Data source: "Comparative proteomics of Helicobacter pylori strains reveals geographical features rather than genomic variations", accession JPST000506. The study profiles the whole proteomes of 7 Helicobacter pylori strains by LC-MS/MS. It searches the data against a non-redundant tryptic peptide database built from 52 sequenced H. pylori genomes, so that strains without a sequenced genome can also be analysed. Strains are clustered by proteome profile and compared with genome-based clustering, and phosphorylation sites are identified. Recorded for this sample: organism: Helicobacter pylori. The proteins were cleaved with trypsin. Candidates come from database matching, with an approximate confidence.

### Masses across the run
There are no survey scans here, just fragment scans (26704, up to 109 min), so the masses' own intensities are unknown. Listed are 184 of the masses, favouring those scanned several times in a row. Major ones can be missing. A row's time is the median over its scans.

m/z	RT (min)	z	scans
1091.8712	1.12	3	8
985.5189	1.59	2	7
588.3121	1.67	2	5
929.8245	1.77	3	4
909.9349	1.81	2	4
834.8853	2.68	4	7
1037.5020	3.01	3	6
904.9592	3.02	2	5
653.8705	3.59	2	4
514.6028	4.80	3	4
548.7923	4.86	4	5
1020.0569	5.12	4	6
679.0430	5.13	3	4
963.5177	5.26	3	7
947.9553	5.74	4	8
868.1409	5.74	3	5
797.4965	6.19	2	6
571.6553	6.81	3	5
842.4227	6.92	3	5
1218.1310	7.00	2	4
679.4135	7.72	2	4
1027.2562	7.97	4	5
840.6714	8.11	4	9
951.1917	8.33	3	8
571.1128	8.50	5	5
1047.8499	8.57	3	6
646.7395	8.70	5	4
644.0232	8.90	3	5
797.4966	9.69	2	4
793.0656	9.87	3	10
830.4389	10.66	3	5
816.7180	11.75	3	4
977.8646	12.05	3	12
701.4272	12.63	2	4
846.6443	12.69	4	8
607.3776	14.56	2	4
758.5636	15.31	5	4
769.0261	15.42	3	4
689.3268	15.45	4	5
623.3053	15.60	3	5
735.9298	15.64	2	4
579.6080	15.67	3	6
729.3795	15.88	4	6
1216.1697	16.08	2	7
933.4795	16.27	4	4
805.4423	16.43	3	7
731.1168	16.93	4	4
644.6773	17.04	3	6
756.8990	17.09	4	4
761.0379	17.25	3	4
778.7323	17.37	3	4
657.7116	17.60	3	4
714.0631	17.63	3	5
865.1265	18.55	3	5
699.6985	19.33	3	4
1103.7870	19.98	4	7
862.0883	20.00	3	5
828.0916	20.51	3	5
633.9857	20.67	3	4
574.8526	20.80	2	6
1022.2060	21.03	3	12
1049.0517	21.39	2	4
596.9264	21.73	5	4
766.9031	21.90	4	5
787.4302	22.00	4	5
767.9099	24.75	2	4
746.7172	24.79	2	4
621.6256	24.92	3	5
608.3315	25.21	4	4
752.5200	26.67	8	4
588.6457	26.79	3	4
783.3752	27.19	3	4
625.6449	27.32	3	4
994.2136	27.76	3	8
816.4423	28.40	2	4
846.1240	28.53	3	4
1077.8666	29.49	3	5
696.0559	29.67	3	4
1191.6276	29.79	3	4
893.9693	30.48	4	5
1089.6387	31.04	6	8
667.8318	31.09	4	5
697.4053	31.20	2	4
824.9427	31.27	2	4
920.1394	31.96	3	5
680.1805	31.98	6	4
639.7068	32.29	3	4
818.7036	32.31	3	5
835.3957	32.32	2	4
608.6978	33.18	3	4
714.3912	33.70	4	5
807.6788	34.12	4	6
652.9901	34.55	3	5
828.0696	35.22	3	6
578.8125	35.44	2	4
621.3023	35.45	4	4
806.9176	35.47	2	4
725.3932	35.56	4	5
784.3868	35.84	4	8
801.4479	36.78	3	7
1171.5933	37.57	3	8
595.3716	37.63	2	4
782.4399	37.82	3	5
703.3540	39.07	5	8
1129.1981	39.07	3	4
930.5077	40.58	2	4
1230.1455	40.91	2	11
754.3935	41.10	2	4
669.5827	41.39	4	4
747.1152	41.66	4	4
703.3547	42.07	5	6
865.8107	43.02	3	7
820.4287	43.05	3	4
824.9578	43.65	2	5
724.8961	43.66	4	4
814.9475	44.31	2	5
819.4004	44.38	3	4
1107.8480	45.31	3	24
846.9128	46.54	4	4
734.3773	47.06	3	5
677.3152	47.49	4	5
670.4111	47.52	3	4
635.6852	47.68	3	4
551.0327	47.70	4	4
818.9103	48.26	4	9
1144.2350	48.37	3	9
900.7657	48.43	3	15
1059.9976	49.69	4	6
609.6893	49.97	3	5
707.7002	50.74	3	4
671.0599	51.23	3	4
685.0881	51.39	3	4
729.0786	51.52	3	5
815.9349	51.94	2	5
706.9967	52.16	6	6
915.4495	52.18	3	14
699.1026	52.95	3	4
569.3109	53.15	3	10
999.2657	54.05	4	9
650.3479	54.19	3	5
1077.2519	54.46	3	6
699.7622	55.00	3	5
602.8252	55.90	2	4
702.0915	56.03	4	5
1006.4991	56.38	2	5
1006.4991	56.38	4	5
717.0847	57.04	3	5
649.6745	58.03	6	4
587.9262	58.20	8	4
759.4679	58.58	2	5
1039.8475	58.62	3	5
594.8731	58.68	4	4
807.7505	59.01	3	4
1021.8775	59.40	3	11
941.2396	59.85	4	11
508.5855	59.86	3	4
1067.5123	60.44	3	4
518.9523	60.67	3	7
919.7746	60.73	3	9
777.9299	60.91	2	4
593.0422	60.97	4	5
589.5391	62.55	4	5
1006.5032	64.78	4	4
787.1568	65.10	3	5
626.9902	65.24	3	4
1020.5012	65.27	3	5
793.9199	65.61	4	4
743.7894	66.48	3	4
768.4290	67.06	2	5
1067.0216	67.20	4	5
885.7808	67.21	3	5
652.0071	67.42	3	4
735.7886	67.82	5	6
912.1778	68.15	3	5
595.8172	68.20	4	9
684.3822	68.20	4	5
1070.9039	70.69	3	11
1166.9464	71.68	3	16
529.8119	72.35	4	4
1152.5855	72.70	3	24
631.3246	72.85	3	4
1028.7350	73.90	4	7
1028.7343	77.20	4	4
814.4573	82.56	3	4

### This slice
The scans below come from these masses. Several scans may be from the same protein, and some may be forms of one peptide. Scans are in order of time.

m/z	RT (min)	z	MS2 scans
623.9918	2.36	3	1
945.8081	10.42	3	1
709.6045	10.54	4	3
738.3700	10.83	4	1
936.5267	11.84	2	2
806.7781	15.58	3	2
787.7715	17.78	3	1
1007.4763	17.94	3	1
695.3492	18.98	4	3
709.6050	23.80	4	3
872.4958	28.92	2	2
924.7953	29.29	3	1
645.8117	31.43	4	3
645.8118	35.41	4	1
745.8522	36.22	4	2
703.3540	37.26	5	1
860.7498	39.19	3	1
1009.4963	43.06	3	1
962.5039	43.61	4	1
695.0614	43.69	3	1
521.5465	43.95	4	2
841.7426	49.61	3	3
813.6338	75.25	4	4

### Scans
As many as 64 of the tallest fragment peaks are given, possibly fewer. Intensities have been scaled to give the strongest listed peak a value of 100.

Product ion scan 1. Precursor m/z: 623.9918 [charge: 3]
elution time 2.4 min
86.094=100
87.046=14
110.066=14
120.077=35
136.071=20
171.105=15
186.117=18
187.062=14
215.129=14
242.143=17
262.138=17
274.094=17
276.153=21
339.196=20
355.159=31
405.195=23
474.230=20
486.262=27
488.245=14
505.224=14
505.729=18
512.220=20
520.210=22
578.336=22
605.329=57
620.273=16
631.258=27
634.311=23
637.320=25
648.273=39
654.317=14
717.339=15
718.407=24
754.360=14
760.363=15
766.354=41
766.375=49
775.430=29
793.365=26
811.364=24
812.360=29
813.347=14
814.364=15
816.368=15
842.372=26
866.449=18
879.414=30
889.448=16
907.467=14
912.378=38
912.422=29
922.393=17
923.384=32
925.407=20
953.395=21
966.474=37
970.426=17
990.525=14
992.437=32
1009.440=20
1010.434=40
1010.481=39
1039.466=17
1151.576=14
Annotated peaks:
m/z 262.138: y(2)
m/z 637.320: y(5)
m/z 766.354: y(6)
m/z 966.474: y(8)
m/z 1151.576: y(10)
m/z 605.329: b(5)
m/z 718.407: b(6)
m/z 775.430: b(7)
m/z 990.525: b(9)
m/z 620.273: y(5)-NH3
m/z 474.230: b(4)-H2O
m/z 505.224: internal-LEDF
m/z 86.094: immonium L/I
Sequence: KTDFILGQSLEDFLDK at M+1 [99%]
Protein: tRNA U34 carboxymethyltransferase (cmoB, O25173)

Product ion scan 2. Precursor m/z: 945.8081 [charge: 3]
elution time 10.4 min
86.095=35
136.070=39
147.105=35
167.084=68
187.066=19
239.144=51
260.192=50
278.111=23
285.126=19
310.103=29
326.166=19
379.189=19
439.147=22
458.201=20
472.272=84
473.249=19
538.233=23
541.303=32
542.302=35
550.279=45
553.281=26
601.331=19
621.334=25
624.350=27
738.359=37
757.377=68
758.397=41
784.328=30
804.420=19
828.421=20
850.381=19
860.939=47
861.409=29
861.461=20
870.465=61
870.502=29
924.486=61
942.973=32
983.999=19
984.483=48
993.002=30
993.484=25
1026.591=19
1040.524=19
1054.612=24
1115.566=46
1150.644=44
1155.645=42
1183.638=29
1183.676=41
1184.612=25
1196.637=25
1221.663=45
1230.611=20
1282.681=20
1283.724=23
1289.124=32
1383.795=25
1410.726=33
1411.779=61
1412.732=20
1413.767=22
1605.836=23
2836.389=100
Annotated peaks:
m/z 260.192: y(2)
m/z 738.359: y(6)
m/z 1115.566: y(9)
m/z 1230.611: y(10)
m/z 541.303: b(5)
m/z 757.377: b(7)
m/z 379.189: b(7)²⁺
m/z 870.465: b(8)
m/z 1054.612: b(10)
m/z 1183.638: b(11)
m/z 1282.681: b(12)
m/z 1411.779: b(13)
m/z 1605.836: b(14)
m/z 860.939: b(15)²⁺
m/z 993.002: b(17)²⁺
m/z 239.144: b(2)-NH3
m/z 624.350: b(6)-H2O
m/z 983.999: b(17)-H2O²⁺
m/z 984.483: b(17)-NH3²⁺
m/z 1040.524: b(18)-H2O²⁺
m/z 1026.591: a(10)
m/z 1155.645: a(11)
m/z 538.233: internal-VEH[+57.0215]D
m/z 86.095: immonium L/I
Sequence: VRLGDTDLIAEVEH[+57.0215]DYTIYGEELK [85%] or VRLGDTDLIAEVE[+57.0215]HDYTIYGEELK [5%]
The peaks do not settle the modification site.
Protein: Urease subunit beta (ureB, P69996)

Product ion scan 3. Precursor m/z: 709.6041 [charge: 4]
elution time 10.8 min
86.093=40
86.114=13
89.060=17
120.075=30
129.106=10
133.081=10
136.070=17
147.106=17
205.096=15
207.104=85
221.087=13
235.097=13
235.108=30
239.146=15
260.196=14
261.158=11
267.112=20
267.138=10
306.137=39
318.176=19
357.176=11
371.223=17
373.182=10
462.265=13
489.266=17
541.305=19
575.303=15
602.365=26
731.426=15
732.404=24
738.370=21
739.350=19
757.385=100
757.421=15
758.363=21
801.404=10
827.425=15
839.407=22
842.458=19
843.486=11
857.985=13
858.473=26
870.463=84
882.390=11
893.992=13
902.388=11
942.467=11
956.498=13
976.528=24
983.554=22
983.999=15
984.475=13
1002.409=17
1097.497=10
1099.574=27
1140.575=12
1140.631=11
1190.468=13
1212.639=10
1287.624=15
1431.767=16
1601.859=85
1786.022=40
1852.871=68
Annotated peaks:
m/z 260.196: y(2)
m/z 575.303: y(5)
m/z 738.370: y(6)
m/z 1287.624: y(10)
m/z 1852.871: y(15)
m/z 1097.497: y(18)²⁺
m/z 541.305: b(5)
m/z 757.385: b(7)
m/z 870.463: b(8)
m/z 983.554: b(9)
m/z 942.467: b(16)²⁺
m/z 371.223: y(3)-H2O
m/z 882.390: y(14)-H2O²⁺
m/z 239.146: b(2)-NH3
m/z 120.075: b(2)-NH3²⁺
m/z 739.350: b(7)-H2O
m/z 983.999: b(17)-H2O²⁺
m/z 984.475: b(17)-NH3²⁺
Sequence: VRLGDTDLIAEVEHD[+57.0215]YTIYGEELK [15%] or VRLGDTDLIAEVEH[+57.0215]DYTIYGEELK [15%]
The peaks do not settle the modification site.
Protein: Urease subunit beta (ureB, P69996), if the peptide is right

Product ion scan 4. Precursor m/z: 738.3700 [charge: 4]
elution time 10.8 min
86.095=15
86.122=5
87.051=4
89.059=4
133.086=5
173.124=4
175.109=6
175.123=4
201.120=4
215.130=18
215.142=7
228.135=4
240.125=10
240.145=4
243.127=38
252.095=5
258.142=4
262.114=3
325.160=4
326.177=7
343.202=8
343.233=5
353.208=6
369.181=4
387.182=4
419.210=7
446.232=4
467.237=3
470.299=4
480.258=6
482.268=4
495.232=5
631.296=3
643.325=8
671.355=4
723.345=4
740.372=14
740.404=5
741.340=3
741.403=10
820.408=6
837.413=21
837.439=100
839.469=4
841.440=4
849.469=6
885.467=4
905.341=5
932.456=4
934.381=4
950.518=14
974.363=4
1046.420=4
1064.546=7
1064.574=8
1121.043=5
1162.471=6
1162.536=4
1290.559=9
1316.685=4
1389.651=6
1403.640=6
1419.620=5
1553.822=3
Annotated peaks:
m/z 175.123: y(1)
m/z 343.202: y(3)
m/z 480.258: y(4)
m/z 643.325: y(5)
m/z 740.372: y(6)
m/z 837.439: y(7)
m/z 419.210: y(7)²⁺
m/z 950.518: y(8)
m/z 1064.574: y(9)
m/z 243.127: b(2)
m/z 841.440: b(8)
m/z 326.177: y(3)-NH3
m/z 723.345: y(6)-NH3
m/z 820.408: y(7)-NH3
m/z 467.237: y(8)-NH3²⁺
m/z 932.456: y(16)-NH3²⁺
m/z 482.268: b(5)-H2O
m/z 215.142: a(2)
m/z 173.124: internal-SL-CO
m/z 201.120: internal-SL
m/z 228.135: internal-LN
m/z 258.142: internal-IGS
m/z 262.114: internal-NF
m/z 387.182: internal-EIGS
m/z 495.232: internal-PPYH
m/z 86.095: immonium L/I
Sequence: LEIGSLVENDFHNFSALNLPPYHPAR [90%]
Protein: a variant or close relative of Phenylalanine--tRNA ligase alpha subunit (pheS, P56146)

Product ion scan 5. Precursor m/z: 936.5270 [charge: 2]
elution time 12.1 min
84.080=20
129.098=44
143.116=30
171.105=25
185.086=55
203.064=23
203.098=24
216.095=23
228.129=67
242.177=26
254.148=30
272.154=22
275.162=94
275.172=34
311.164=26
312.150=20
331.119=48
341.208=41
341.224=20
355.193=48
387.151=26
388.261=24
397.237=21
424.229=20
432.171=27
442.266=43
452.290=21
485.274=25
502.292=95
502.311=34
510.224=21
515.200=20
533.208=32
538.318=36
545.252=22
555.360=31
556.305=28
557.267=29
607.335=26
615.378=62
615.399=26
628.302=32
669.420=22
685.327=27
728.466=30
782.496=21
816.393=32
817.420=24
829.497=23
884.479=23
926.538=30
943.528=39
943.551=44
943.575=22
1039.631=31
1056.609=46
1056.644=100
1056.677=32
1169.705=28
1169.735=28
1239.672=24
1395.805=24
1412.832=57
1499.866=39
Annotated peaks:
m/z 275.172: y(2)
m/z 388.261: y(3)
m/z 502.292: y(4)
m/z 615.378: y(5)
m/z 728.466: y(6)
m/z 829.497: y(7)
m/z 943.551: y(8)
m/z 1056.644: y(9)
m/z 1169.735: y(10)
m/z 1412.832: y(12)
m/z 1499.866: y(13)
m/z 272.154: b(3)
m/z 816.393: b(8)
m/z 485.274: y(4)-NH3
m/z 926.538: y(8)-NH3
m/z 1039.631: y(9)-NH3
m/z 1395.805: y(12)-NH3
m/z 254.148: b(3)-H2O
m/z 355.193: b(4)-H2O
m/z 557.267: b(6)-H2O
m/z 685.327: b(7)-H2O
m/z 1239.672: b(12)-H2O
m/z 143.116: a(2)
m/z 203.064: internal-SD
m/z 216.095: internal-NT
m/z 331.119: internal-SDQ
m/z 341.224: internal-ILN
m/z 432.171: internal-TSDQ
m/z 442.266: internal-ILNT
m/z 84.080: immonium K-NH3
Sequence: AVTTSDQILNTLLNLKQ [99%]
Protein: Flagellar hook protein FlgE (flgE, P50610)

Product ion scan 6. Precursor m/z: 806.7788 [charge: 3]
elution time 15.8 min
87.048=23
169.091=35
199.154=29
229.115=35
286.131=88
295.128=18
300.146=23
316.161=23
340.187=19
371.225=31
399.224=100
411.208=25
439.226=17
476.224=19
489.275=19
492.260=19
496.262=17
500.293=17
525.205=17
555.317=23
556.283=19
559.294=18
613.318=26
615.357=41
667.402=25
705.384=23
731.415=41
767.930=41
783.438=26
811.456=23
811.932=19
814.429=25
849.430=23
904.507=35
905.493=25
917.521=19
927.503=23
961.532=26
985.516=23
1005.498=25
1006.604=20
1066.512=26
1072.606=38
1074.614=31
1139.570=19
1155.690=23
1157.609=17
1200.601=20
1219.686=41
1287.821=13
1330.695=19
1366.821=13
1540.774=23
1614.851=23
Annotated peaks:
m/z 731.415: y(6)
m/z 1072.606: y(9)
m/z 1219.686: y(10)
m/z 767.930: y(13)²⁺
m/z 811.456: y(14)²⁺
m/z 904.507: y(15)²⁺
m/z 286.131: b(3)
m/z 399.224: b(4)
m/z 1155.690: y(10)-CH4SO
m/z 371.225: a(4)
m/z 316.161: internal-PAF
Sequence: VADLVLWSPAFFGVK[+57.0215]PNM[+15.9949]IIK [40%]
Protein: Urease subunit beta (ureB, P69996), if the peptide is right

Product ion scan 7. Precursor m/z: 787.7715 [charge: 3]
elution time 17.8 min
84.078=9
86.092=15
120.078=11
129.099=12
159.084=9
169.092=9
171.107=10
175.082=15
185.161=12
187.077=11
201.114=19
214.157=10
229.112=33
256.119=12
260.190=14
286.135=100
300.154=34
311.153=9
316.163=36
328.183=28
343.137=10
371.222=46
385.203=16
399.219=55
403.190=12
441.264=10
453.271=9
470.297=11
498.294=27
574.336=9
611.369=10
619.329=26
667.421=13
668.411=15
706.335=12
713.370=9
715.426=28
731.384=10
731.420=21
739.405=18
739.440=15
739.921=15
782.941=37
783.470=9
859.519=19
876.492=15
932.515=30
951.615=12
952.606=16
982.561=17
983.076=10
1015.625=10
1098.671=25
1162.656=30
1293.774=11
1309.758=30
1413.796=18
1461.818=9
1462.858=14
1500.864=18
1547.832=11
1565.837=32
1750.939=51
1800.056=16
Annotated peaks:
m/z 260.190: y(2)
m/z 731.420: y(6)
m/z 859.519: y(7)
m/z 1015.625: y(9)
m/z 1162.656: y(10)
m/z 1309.758: y(11)
m/z 739.405: y(13)²⁺
m/z 782.941: y(14)²⁺
m/z 1750.939: y(15)
m/z 932.515: y(16)²⁺
m/z 171.107: b(2)
m/z 286.135: b(3)
m/z 399.219: b(4)
m/z 498.294: b(5)
m/z 611.369: b(6)
m/z 667.421: y(6)-CH4SO
m/z 1098.671: y(10)-CH4SO
m/z 1500.864: y(14)-CH4SO
m/z 1547.832: y(14)-NH3
m/z 470.297: a(5)
m/z 300.154: internal-ADL
m/z 316.163: internal-PAF
m/z 328.183: internal-DLV
m/z 619.329: internal-PAFFGV
m/z 120.078: immonium F
Sequence: VADLVLWSPAFFGVKPNM[+15.9949]IIK [99%]
Protein: Urease subunit beta (ureB, P69996)

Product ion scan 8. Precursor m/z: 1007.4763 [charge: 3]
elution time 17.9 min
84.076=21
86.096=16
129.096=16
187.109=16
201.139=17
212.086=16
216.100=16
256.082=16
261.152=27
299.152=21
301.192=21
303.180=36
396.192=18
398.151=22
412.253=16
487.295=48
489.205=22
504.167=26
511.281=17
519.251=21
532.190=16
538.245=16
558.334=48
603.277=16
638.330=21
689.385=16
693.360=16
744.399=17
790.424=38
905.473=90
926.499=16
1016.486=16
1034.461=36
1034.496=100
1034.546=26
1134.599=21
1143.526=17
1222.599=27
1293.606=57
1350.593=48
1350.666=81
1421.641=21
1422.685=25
Annotated peaks:
m/z 303.180: y(3)
m/z 487.295: y(5)
m/z 558.334: y(6)
m/z 689.385: y(7)
m/z 790.424: y(8)
m/z 905.473: y(9)
m/z 1034.496: y(10)
m/z 1293.606: y(12)
m/z 1350.593: y(13)
m/z 1421.641: y(14)
m/z 926.499: b(8)
m/z 1016.486: y(10)-H2O
m/z 489.205: b(4)-NH3
m/z 412.253: internal-QVAI
m/z 86.096: immonium L/I
Sequence: YDVQVAIHTDTLNEAGC[+57.0215]VEDTMAAIAGR [90%]
Protein: Urease subunit beta (ureB, P69996)

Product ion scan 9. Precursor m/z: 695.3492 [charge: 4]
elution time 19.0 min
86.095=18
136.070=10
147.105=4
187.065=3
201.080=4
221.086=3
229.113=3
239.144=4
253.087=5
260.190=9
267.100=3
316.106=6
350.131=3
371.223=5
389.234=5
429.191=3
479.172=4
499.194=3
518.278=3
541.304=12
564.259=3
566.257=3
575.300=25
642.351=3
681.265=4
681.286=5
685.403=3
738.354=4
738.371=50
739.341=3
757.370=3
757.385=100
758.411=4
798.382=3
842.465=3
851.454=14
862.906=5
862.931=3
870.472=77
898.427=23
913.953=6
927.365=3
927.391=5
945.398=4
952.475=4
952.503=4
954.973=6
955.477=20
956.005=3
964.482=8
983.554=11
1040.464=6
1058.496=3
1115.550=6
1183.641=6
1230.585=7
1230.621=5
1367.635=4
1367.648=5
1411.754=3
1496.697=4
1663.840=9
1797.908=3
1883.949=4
Compared with scan 2, the neutral mass is about 57.03 Da lighter. Shared peaks include scan 2's b(7), b(8), b(11), b(13), y(2), y(6), y(9) and y(10). Moved by the same mass, divided by the ion's charge: that scan's b(17)²⁺ to 964.482.
Annotated peaks:
m/z 260.190: y(2)
m/z 389.234: y(3)
m/z 518.278: y(4)
m/z 575.300: y(5)
m/z 738.371: y(6)
m/z 851.454: y(7)
m/z 952.503: y(8)
m/z 1115.550: y(9)
m/z 1230.585: y(10)
m/z 1367.648: y(11)
m/z 1496.697: y(12)
m/z 798.382: y(13)²⁺
m/z 862.906: y(14)²⁺
m/z 898.427: y(15)²⁺
m/z 954.973: y(16)²⁺
m/z 541.304: b(5)
m/z 642.351: b(6)
m/z 757.385: b(7)
m/z 870.472: b(8)
m/z 983.554: b(9)
m/z 1183.641: b(11)
m/z 1411.754: b(13)
m/z 1663.840: b(15)
m/z 913.953: b(16)²⁺
m/z 964.482: b(17)²⁺
m/z 371.223: y(3)-H2O
m/z 239.144: b(2)-NH3
m/z 955.477: b(17)-H2O²⁺
m/z 842.465: a(8)
m/z 350.131: internal-YGE
m/z 479.172: internal-YGEE
m/z 86.095: immonium L/I
Sequence: VRLGDTDLIAEVEHDYTIYGEELK [99%]
Protein: Urease subunit beta (ureB, P69996)

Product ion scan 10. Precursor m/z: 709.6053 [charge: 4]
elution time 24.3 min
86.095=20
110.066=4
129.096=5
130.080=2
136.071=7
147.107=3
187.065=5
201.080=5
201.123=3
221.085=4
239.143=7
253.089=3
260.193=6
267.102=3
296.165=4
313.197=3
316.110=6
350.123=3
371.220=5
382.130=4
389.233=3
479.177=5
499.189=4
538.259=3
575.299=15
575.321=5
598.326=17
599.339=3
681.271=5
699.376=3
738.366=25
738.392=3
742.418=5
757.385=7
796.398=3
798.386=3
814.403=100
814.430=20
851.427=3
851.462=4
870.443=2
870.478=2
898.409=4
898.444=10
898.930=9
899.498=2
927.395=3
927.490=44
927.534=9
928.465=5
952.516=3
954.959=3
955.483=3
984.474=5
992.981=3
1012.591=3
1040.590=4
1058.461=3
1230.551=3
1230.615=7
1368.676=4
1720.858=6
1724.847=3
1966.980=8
Same neutral mass as scan 2, at another charge, but 14 min later. A modification may sit on another residue here, which would move the fragments between the two sites. Shared peaks include scan 2's b(17)²⁺, y(2), y(6) and y(10).
Annotated peaks:
m/z 260.193: y(2)
m/z 389.233: y(3)
m/z 575.299: y(5)
m/z 738.366: y(6)
m/z 851.462: y(7)
m/z 952.516: y(8)
m/z 1230.615: y(10)
m/z 798.386: y(13)²⁺
m/z 1724.847: y(14)
m/z 898.409: y(15)²⁺
m/z 954.959: y(16)²⁺
m/z 313.197: b(2)
m/z 598.326: b(5)
m/z 699.376: b(6)
m/z 814.403: b(7)
m/z 927.490: b(8)
m/z 1040.590: b(9)
m/z 1720.858: b(15)
m/z 992.981: b(17)²⁺
m/z 371.220: y(3)-H2O
m/z 296.165: b(2)-NH3
m/z 796.398: b(7)-H2O
m/z 1966.980: b(17)-H2O
m/z 984.474: b(17)-NH3²⁺
m/z 899.498: a(8)
m/z 253.089: internal-HD
m/z 316.110: internal-GEE
m/z 382.130: internal-EHD
m/z 479.177: internal-YGEE
m/z 86.095: immonium L/I
m/z 599.339: b(5) iso1
Sequence: [+57.0215]-VRLGDTDLIAEVEHDYTIYGEELK [75%]
Protein: Urease subunit beta (ureB, P69996), if the peptide is right

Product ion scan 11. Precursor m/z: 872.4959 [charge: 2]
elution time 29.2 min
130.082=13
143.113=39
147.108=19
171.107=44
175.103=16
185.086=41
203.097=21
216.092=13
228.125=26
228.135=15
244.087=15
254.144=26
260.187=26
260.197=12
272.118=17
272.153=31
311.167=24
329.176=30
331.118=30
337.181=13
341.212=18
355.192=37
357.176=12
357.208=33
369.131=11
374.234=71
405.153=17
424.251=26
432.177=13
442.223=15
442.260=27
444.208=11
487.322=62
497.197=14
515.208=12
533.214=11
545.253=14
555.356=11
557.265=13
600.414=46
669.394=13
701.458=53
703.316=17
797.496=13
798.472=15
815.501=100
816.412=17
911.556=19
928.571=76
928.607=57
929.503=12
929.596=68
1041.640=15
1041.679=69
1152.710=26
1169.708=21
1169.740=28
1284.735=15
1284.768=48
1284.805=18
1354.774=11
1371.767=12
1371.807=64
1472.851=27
Compared with scan 5, this peptide measures about 128.06 Da lighter. The peaks in common include scan 5's b(3) and b(8). Moved by the same mass: scan 5's y(2) to 147.108 (y(1) here), y(3) to 260.197 (y(2) here), y(4) to 374.234 (y(3) here), y(5) to 487.322 (y(4) here), y(6) to 600.414 (y(5) here).
Annotated peaks:
m/z 147.108: y(1)
m/z 260.197: y(2)
m/z 374.234: y(3)
m/z 487.322: y(4)
m/z 600.414: y(5)
m/z 701.458: y(6)
m/z 815.501: y(7)
m/z 928.571: y(8)
m/z 1041.679: y(9)
m/z 1169.740: y(10)
m/z 1284.768: y(11)
m/z 1371.767: y(12)
m/z 1472.851: y(13)
m/z 171.107: b(2)
m/z 272.153: b(3)
m/z 703.316: b(7)
m/z 816.412: b(8)
m/z 929.503: b(9)
m/z 130.082: y(1)-NH3
m/z 357.208: y(3)-NH3
m/z 797.496: y(7)-H2O
m/z 798.472: y(7)-NH3
m/z 911.556: y(8)-NH3
m/z 1152.710: y(10)-NH3
m/z 1354.774: y(12)-NH3
m/z 254.144: b(3)-H2O
m/z 355.192: b(4)-H2O
m/z 442.223: b(5)-H2O
m/z 557.265: b(6)-H2O
m/z 143.113: a(2)
m/z 228.135: internal-LN
m/z 357.176: internal-DQI
m/z 432.177: internal-TSDQ
m/z 442.260: internal-ILNT
m/z 444.208: internal-SDQI
Sequence: AVTTSDQILNTLLNLK [99%]
Protein: Flagellar hook protein FlgE (flgE, P50610)

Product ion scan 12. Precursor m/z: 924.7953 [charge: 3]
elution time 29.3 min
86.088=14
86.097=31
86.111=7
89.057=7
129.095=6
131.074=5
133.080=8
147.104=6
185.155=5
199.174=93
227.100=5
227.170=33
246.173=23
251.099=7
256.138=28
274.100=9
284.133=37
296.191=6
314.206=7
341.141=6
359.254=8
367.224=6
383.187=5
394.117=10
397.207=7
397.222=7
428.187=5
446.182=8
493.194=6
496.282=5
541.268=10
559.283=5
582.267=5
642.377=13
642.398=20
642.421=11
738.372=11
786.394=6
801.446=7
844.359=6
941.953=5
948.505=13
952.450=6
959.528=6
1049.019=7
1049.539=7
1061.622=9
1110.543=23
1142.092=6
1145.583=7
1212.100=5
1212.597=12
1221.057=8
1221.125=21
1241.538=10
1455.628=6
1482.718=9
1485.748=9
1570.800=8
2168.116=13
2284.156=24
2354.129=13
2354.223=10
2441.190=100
Annotated peaks:
m/z 642.377: y(6)
m/z 2168.116: y(21)
m/z 2441.190: b(23)
m/z 1221.057: b(23)²⁺
m/z 314.206: y(3)-NH3
m/z 941.953: b(17)-H2O²⁺
m/z 1212.100: b(23)-H2O²⁺
m/z 1212.597: b(23)-NH3²⁺
m/z 251.099: a(2)
m/z 397.207: internal-PDLA
m/z 86.097: immonium L/I
Sequence: YDVLIGAFHLGREDEKGGDGVPDLAK at M+1 [55%] or VWVLRNVMQQMDDIEALSFVYSK at M+1 [5%]
More than one peptide fits the precursor and some of the fragments.
Protein: a variant or close relative of Bifunctional metallophosphatase/5'-nucleotidase (F7218_01840, A0A7K1NYW2), if the peptide is right

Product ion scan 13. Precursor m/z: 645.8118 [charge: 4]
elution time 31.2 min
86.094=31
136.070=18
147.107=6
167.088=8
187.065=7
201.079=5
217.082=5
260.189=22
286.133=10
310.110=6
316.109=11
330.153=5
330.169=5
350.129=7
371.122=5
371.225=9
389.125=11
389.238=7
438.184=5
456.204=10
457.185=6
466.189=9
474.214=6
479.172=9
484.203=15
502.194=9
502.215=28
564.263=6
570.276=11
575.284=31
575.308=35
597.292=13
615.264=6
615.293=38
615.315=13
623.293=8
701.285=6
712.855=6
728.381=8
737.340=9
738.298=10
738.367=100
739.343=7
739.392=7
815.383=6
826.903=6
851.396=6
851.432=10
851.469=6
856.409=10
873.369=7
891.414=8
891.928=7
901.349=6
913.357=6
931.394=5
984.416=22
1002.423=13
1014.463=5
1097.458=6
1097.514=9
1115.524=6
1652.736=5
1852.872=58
Relative to scan 9, this peptide measures about 198.15 Da lighter. The peaks in common include scan 9's y(2), y(3), y(5), y(6), y(7) and y(9).
Annotated peaks:
m/z 260.189: y(2)
m/z 389.238: y(3)
m/z 575.308: y(5)
m/z 738.367: y(6)
m/z 851.469: y(7)
m/z 1115.524: y(9)
m/z 712.855: y(11)²⁺
m/z 1652.736: y(13)
m/z 826.903: y(13)²⁺
m/z 891.414: y(14)²⁺
m/z 1852.872: y(15)
m/z 1097.514: y(18)²⁺
m/z 286.133: b(3)
m/z 502.215: b(5)
m/z 615.293: b(6)
m/z 728.381: b(7)
m/z 371.225: y(3)-H2O
m/z 484.203: b(5)-H2O
m/z 597.292: b(6)-H2O
m/z 856.409: b(15)-H2O²⁺
m/z 474.214: a(5)
m/z 217.082: internal-DT
m/z 310.110: internal-H[+57.0215]D
m/z 316.109: internal-GEE
m/z 330.169: internal-TDL
m/z 350.129: internal-YGE
m/z 389.125: internal-GDTD
m/z 479.172: internal-YGEE
m/z 86.094: immonium L/I
m/z 891.928: y(14)²⁺ iso1
Sequence: LGDTDLIAEVEH[+57.0215]DYTIYGEELK [55%] or LGDTDLIAEVEHD[+57.0215]YTIYGEELK [15%]
The peaks do not settle the modification site.
Protein: Urease subunit beta (ureB, P69996), if the peptide is right

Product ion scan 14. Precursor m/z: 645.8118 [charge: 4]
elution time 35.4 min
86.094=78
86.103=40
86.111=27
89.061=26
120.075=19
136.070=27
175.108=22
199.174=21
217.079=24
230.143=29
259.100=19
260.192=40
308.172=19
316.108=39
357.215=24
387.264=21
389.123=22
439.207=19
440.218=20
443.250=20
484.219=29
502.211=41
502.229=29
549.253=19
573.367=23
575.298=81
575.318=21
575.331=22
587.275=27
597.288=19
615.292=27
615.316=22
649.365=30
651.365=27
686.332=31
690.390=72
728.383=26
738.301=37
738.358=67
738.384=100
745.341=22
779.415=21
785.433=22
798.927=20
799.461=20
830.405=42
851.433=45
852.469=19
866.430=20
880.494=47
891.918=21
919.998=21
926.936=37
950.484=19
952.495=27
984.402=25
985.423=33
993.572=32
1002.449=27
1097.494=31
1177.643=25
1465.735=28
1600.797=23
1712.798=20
Annotated peaks:
m/z 260.192: y(2)
m/z 575.298: y(5)
m/z 738.358: y(6)
m/z 851.433: y(7)
m/z 952.495: y(8)
m/z 926.936: y(15)²⁺
m/z 1097.494: y(18)²⁺
m/z 502.211: b(5)
m/z 615.292: b(6)
m/z 728.383: b(7)
m/z 1465.735: b(13)
m/z 549.253: y(9)-H2O²⁺
m/z 484.219: b(5)-H2O
m/z 597.288: b(6)-H2O
m/z 316.108: internal-GEE
m/z 389.123: internal-GDTD
m/z 443.250: internal-TDLI
m/z 86.094: immonium L/I
Sequence: LGDTDLIAEVEH[+57.0215]DYTIYGEELK [20%] or LGDTDLIAEVE[+57.0215]HDYTIYGEELK [5%] or LGDTDLIAE[+57.0215]VEHDYTIYGEELK [5%] or LGDTDLIAEVEHD[+57.0215]YTIYGEELK [5%]
The peaks do not settle the modification site.
Protein: Urease subunit beta (ureB, P69996), if the peptide is right

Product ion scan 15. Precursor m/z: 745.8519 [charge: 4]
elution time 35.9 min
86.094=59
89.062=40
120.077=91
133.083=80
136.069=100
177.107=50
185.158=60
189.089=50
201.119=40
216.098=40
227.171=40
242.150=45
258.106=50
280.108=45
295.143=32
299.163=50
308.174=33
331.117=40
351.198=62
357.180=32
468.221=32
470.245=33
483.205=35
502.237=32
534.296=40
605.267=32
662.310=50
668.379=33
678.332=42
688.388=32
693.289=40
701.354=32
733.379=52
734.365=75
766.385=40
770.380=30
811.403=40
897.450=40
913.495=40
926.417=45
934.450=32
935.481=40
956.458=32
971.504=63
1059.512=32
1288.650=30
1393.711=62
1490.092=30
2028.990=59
Annotated peaks: no assignments
Sequence: no reliable match

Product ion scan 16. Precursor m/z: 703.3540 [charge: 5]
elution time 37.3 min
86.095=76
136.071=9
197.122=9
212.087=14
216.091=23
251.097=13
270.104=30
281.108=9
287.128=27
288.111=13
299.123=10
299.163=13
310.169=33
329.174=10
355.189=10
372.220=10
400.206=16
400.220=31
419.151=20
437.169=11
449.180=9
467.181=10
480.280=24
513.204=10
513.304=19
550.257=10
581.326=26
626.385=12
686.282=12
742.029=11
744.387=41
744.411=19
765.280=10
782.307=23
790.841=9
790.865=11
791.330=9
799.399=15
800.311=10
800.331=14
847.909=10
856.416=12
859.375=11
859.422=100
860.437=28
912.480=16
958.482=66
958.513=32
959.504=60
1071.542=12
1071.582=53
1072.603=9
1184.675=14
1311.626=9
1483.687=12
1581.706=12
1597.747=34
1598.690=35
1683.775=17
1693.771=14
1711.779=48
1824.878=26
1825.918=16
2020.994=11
Annotated peaks: no assignments
Sequence: no reliable match

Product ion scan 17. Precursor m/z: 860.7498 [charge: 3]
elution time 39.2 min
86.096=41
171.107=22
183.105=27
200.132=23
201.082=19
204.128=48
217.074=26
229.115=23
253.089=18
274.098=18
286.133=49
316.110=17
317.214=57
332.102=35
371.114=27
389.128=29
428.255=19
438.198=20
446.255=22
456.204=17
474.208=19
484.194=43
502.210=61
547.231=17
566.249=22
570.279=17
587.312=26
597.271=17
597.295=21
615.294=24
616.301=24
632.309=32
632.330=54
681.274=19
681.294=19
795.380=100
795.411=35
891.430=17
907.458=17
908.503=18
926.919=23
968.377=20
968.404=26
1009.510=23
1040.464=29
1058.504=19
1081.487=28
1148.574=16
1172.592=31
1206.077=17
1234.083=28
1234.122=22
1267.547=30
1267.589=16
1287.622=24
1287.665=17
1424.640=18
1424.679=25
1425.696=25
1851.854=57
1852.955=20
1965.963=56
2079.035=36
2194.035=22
Annotated peaks: no assignments
Sequence: none found

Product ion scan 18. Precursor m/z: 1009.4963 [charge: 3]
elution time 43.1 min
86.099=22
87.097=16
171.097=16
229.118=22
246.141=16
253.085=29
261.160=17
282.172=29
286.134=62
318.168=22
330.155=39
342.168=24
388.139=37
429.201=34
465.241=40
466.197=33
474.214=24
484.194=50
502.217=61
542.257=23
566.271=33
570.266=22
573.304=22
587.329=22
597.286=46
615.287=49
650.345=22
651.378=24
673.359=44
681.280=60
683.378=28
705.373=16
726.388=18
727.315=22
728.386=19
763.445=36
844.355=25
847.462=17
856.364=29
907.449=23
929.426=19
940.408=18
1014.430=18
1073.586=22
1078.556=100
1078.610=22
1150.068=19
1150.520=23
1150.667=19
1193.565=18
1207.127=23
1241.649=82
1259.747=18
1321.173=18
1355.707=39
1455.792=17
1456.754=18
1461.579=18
Annotated peaks:
m/z 261.160: y(3)
m/z 318.168: y(4)
m/z 465.241: y(5)
m/z 650.345: y(6)
m/z 763.445: y(7)
m/z 1078.556: y(10)
m/z 1241.649: y(11)
m/z 1455.792: y(13)
m/z 1150.068: y(20)²⁺
m/z 286.134: b(3)
m/z 502.217: b(5)
m/z 615.287: b(6)
m/z 728.386: b(7)
m/z 484.194: b(5)-H2O
m/z 597.286: b(6)-H2O
m/z 474.214: a(5)
m/z 429.201: internal-AEVE
m/z 86.099: immonium L/I
Sequence: LGDTDLIAEVEHDYTIYGEELK[+57.0215]FGGGK [40%]
Protein: Urease subunit beta (ureB, P69996), if the peptide is right

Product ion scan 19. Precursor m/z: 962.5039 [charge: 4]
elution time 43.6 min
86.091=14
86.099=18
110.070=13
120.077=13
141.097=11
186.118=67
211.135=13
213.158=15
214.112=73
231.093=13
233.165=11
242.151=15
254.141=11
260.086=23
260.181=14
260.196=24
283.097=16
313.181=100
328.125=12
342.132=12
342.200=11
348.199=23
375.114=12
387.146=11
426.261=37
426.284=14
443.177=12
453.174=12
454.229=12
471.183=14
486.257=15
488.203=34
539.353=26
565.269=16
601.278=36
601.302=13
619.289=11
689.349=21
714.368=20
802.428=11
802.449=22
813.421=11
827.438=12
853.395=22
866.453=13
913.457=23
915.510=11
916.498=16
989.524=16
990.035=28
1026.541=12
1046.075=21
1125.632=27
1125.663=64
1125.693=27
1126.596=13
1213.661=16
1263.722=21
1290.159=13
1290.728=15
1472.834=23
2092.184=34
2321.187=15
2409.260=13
Annotated peaks:
m/z 260.196: y(2)
m/z 619.289: y(5)
m/z 2321.187: y(20)
m/z 1290.159: y(23)²⁺
m/z 214.112: b(2)
m/z 313.181: b(3)
m/z 426.261: b(4)
m/z 539.353: b(5)
m/z 913.457: b(9)
m/z 1026.541: b(10)
m/z 601.278: y(5)-H2O
m/z 186.118: a(2)
m/z 260.086: internal-DSG
m/z 342.132: internal-DEP
m/z 342.200: internal-LID
m/z 348.199: internal-PIH
m/z 375.114: internal-DSGD
m/z 86.099: immonium L/I
m/z 110.070: immonium H
Sequence: NVVLIDSGDLLQGNSAELFNDEPIHPLVRAEN[+0.9840]DLK at M+1 [30%] or NVVLIDSGDLLQGNSAELFNDEPIHPLVRAENDLK at M+2 [25%] or NVVLIDSGDLLQGN[+0.9840]SAELFNDEPIHPLVRAENDLK at M+1 [10%] or NVVLIDSGDLLQGNSAELFN[+0.9840]DEPIHPLVRAENDLK at M+1 [10%]
The 1 Da shift has two readings: isotope or deamidation.
Protein: a variant or close relative of Bifunctional metallophosphatase/5'-nucleotidase (F7218_01840, A0A7K1NYW2), if the peptide is right

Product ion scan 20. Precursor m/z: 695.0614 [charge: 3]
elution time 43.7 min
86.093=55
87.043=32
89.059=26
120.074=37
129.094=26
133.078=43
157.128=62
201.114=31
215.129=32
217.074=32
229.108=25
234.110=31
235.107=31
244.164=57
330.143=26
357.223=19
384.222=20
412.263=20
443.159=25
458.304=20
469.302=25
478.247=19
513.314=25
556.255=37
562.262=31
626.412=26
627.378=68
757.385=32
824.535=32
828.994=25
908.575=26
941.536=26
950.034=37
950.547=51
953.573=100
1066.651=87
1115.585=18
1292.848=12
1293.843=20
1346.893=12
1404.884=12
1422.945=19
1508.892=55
Annotated peaks:
m/z 412.263: y(3)
m/z 513.314: y(4)
m/z 626.412: y(5)
m/z 824.535: y(7)
m/z 953.573: y(8)
m/z 1066.651: y(9)
m/z 1292.848: y(11)
m/z 1508.892: y(13)
m/z 950.034: y(16)²⁺
m/z 1404.884: y(12)-NH3
m/z 941.536: y(16)-NH3²⁺
m/z 157.128: a(2)
m/z 469.302: internal-ELLI
m/z 950.547: y(16)²⁺ iso1
Sequence: ALENFSELLIEVVLTHKK [99%]
Protein: Formyltetrahydrofolate deformylase (purU, A0AB36S1E5)

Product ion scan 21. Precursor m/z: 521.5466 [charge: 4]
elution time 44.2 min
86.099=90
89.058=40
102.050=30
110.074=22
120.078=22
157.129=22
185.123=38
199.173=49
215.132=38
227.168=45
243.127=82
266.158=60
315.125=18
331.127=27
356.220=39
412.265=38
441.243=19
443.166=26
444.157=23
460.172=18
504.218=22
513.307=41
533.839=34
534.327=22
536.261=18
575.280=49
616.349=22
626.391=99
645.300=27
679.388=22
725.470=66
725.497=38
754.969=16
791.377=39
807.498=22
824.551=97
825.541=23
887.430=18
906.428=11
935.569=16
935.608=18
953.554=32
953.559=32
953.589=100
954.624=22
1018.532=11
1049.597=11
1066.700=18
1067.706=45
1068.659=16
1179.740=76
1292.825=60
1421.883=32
The same neutral mass as scan 20, at another charge. Shared peaks include scan 20's y(3), y(4), y(7), y(8) and y(11).
Annotated peaks:
m/z 412.265: y(3)
m/z 513.307: y(4)
m/z 626.391: y(5)
m/z 725.470: y(6)
m/z 824.551: y(7)
m/z 953.589: y(8)
m/z 1066.700: y(9)
m/z 533.839: y(9)²⁺
m/z 356.220: y(9)³⁺
m/z 1179.740: y(10)
m/z 1292.825: y(11)
m/z 1421.883: y(12)
m/z 754.969: y(13)²⁺
m/z 185.123: b(2)
m/z 575.280: b(5)
m/z 791.377: b(7)
m/z 807.498: y(7)-NH3
m/z 935.569: y(8)-H2O
m/z 1049.597: y(9)-NH3
m/z 645.300: b(6)-NH3
m/z 887.430: b(8)-NH3
m/z 157.129: a(2)
m/z 266.158: internal-HK
m/z 86.099: immonium L/I
m/z 110.074: immonium H
m/z 825.541: y(7) iso1
Sequence: ALENFSELLIEVVLTHKK [99%]
Protein: Formyltetrahydrofolate deformylase (purU, A0AB36S1E5)

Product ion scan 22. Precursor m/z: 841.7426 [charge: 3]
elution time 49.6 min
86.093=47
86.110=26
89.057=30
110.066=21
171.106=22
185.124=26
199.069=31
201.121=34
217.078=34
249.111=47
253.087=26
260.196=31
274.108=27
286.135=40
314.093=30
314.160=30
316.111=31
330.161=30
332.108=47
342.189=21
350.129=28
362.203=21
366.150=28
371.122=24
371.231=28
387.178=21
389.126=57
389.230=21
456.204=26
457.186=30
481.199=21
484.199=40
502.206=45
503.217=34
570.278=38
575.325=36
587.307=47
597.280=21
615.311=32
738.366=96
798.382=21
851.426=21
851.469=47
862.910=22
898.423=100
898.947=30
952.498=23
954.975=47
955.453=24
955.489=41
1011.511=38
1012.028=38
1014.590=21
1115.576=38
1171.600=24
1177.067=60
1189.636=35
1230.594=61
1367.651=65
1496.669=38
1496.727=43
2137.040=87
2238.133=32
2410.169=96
Against scan 9, this peptide measures about 255.16 Da lighter. Recurring here: that scan's y(8), y(10), y(11), y(12), y(13)²⁺, y(14)²⁺, y(15)²⁺ and y(16)²⁺. Shifted by that mass: that scan's b(5) to 286.135 (b(3) here), b(8) to 615.311 (b(6) here).
Annotated peaks:
m/z 260.196: y(2)
m/z 389.230: y(3)
m/z 575.325: y(5)
m/z 738.366: y(6)
m/z 851.469: y(7)
m/z 952.498: y(8)
m/z 1115.576: y(9)
m/z 1230.594: y(10)
m/z 1367.651: y(11)
m/z 1496.669: y(12)
m/z 798.382: y(13)²⁺
m/z 862.910: y(14)²⁺
m/z 898.423: y(15)²⁺
m/z 954.975: y(16)²⁺
m/z 1011.511: y(17)²⁺
m/z 2137.040: y(18)
m/z 2238.133: y(19)
m/z 1177.067: y(20)²⁺
m/z 2410.169: y(21)
m/z 171.106: b(2)
m/z 286.135: b(3)
m/z 387.178: b(4)
m/z 502.206: b(5)
m/z 615.311: b(6)
m/z 371.231: y(3)-H2O
m/z 484.199: b(5)-H2O
m/z 597.280: b(6)-H2O
m/z 587.307: a(6)
m/z 199.069: internal-DT-H2O
m/z 217.078: internal-DT
m/z 274.108: internal-GDT
m/z 316.111: internal-GEE
m/z 330.161: internal-TDL
m/z 332.108: internal-DTD
m/z 389.126: internal-GDTD
m/z 481.199: internal-VEHD
m/z 955.489: y(16)²⁺ iso1
m/z 1012.028: y(17)²⁺ iso1
Sequence: LGDTDLIAEVEHDYTIYGEELK [99%]
Protein: Urease subunit beta (ureB, P69996)

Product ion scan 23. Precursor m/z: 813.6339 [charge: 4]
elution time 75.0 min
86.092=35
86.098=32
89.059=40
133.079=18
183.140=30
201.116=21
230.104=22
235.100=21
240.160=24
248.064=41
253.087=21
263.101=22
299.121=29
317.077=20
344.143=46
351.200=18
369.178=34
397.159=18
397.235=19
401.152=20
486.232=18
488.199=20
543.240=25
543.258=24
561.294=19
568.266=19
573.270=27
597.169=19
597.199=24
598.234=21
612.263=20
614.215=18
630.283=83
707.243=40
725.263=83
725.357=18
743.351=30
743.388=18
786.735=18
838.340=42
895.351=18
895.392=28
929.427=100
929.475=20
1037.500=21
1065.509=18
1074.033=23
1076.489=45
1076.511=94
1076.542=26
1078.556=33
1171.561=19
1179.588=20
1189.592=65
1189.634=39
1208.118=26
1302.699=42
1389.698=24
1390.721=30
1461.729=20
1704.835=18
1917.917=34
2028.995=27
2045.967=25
Annotated peaks:
m/z 486.232: y(4)
m/z 543.258: y(5)
m/z 630.283: y(6)
m/z 743.351: y(7)
m/z 929.427: y(9)
m/z 1076.511: y(10)
m/z 1189.592: y(11)
m/z 1302.699: y(12)
m/z 1389.698: y(13)
m/z 1704.835: y(16)
m/z 1917.917: y(18)
m/z 2045.967: y(19)
m/z 1074.033: y(20)²⁺
m/z 248.064: b(2)
m/z 597.199: b(5)
m/z 725.263: b(6)
m/z 838.340: b(7)
m/z 895.351: b(8)
m/z 235.100: y(4)-NH3²⁺
m/z 612.263: y(6)-H2O
m/z 725.357: y(7)-H2O
m/z 1171.561: y(11)-H2O
m/z 2028.995: y(19)-NH3
m/z 1065.509: y(20)-NH3²⁺
m/z 707.243: b(6)-H2O
m/z 263.101: internal-FD
m/z 344.143: internal-VED
m/z 86.098: immonium L/I
m/z 1390.721: y(13) iso1
Sequence: C[+57.0215]SSFDQIGPITQNVEDASILFDAISGHDSK [50%] or C[+57.0215]SSFDQIGPITQNVEDASLLFDAISGHDSK [50%]
Leucine and isoleucine cannot be told apart here.
Protein: a variant or close relative of Glutamyl-tRNA(Gln) amidotransferase subunit A (gatA, P56114)

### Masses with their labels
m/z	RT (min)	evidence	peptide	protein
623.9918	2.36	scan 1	KTDFILGQSLEDFLDK at M+1	cmoB
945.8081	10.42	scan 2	VRLGDTDLIAEVEH[+57.0215]DYTIYGEELK (site uncertain)	ureB
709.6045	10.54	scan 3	VRLGDTDLIAEVEHD[+57.0215]YTIYGEELK (only a guess)	ureB, if the peptide is right
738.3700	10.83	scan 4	LEIGSLVENDFHNFSALNLPPYHPAR	a variant or close relative of pheS
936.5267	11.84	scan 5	AVTTSDQILNTLLNLKQ	flgE
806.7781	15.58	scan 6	VADLVLWSPAFFGVK[+57.0215]PNM[+15.9949]IIK (only a guess)	ureB, if the peptide is right
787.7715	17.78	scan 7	VADLVLWSPAFFGVKPNM[+15.9949]IIK	ureB
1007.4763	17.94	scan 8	YDVQVAIHTDTLNEAGC[+57.0215]VEDTMAAIAGR	ureB
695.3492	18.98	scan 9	VRLGDTDLIAEVEHDYTIYGEELK	ureB
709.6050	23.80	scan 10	[+57.0215]-VRLGDTDLIAEVEHDYTIYGEELK (uncertain)	ureB, if the peptide is right
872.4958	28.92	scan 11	AVTTSDQILNTLLNLK	flgE
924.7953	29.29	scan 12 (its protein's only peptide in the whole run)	YDVLIGAFHLGREDEKGGDGVPDLAK at M+1 (uncertain)	a variant or close relative of Bifunctional metallophosphatase/5'-nucleotidase (A0A7K1NYW2), if the peptide is right (rests on one peptide)
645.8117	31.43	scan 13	LGDTDLIAEVEH[+57.0215]DYTIYGEELK (uncertain)	ureB, if the peptide is right
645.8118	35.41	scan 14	LGDTDLIAEVEH[+57.0215]DYTIYGEELK (only a guess)	ureB, if the peptide is right
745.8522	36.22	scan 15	unlabelled	-
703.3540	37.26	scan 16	unlabelled	-
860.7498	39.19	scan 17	unlabelled	-
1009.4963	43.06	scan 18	LGDTDLIAEVEHDYTIYGEELK[+57.0215]FGGGK (only a guess)	ureB, if the peptide is right
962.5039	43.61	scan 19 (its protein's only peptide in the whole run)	NVVLIDSGDLLQGNSAELFNDEPIHPLVRAEN[+0.9840]DLK at M+1 (only a guess)	a variant or close relative of Bifunctional metallophosphatase/5'-nucleotidase (A0A7K1NYW2), if the peptide is right (rests on one peptide)
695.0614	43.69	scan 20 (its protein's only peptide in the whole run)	ALENFSELLIEVVLTHKK	purU (rests on one peptide)
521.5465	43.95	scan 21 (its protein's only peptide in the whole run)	ALENFSELLIEVVLTHKK	purU (rests on one peptide)
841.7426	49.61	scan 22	LGDTDLIAEVEHDYTIYGEELK	ureB
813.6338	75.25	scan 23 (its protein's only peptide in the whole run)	C[+57.0215]SSFDQIGPITQNVEDASILFDAISGHDSK (I or L uncertain)	a variant or close relative of gatA (rests on one peptide)

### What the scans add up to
- Scans 2, 7, 8, 9 and 22: 4 peptides of Urease subunit beta (ureB, P69996). These scans cover residues 21-44, 241-268 and 431-451 of its 569 residues. Scans 3, 6, 10, 13, 14 and 18 may belong here too.
- Scans 5 and 11: 2 peptides of Flagellar hook protein FlgE (flgE, P50610). These scans cover residues 702-718 of its 718 residues.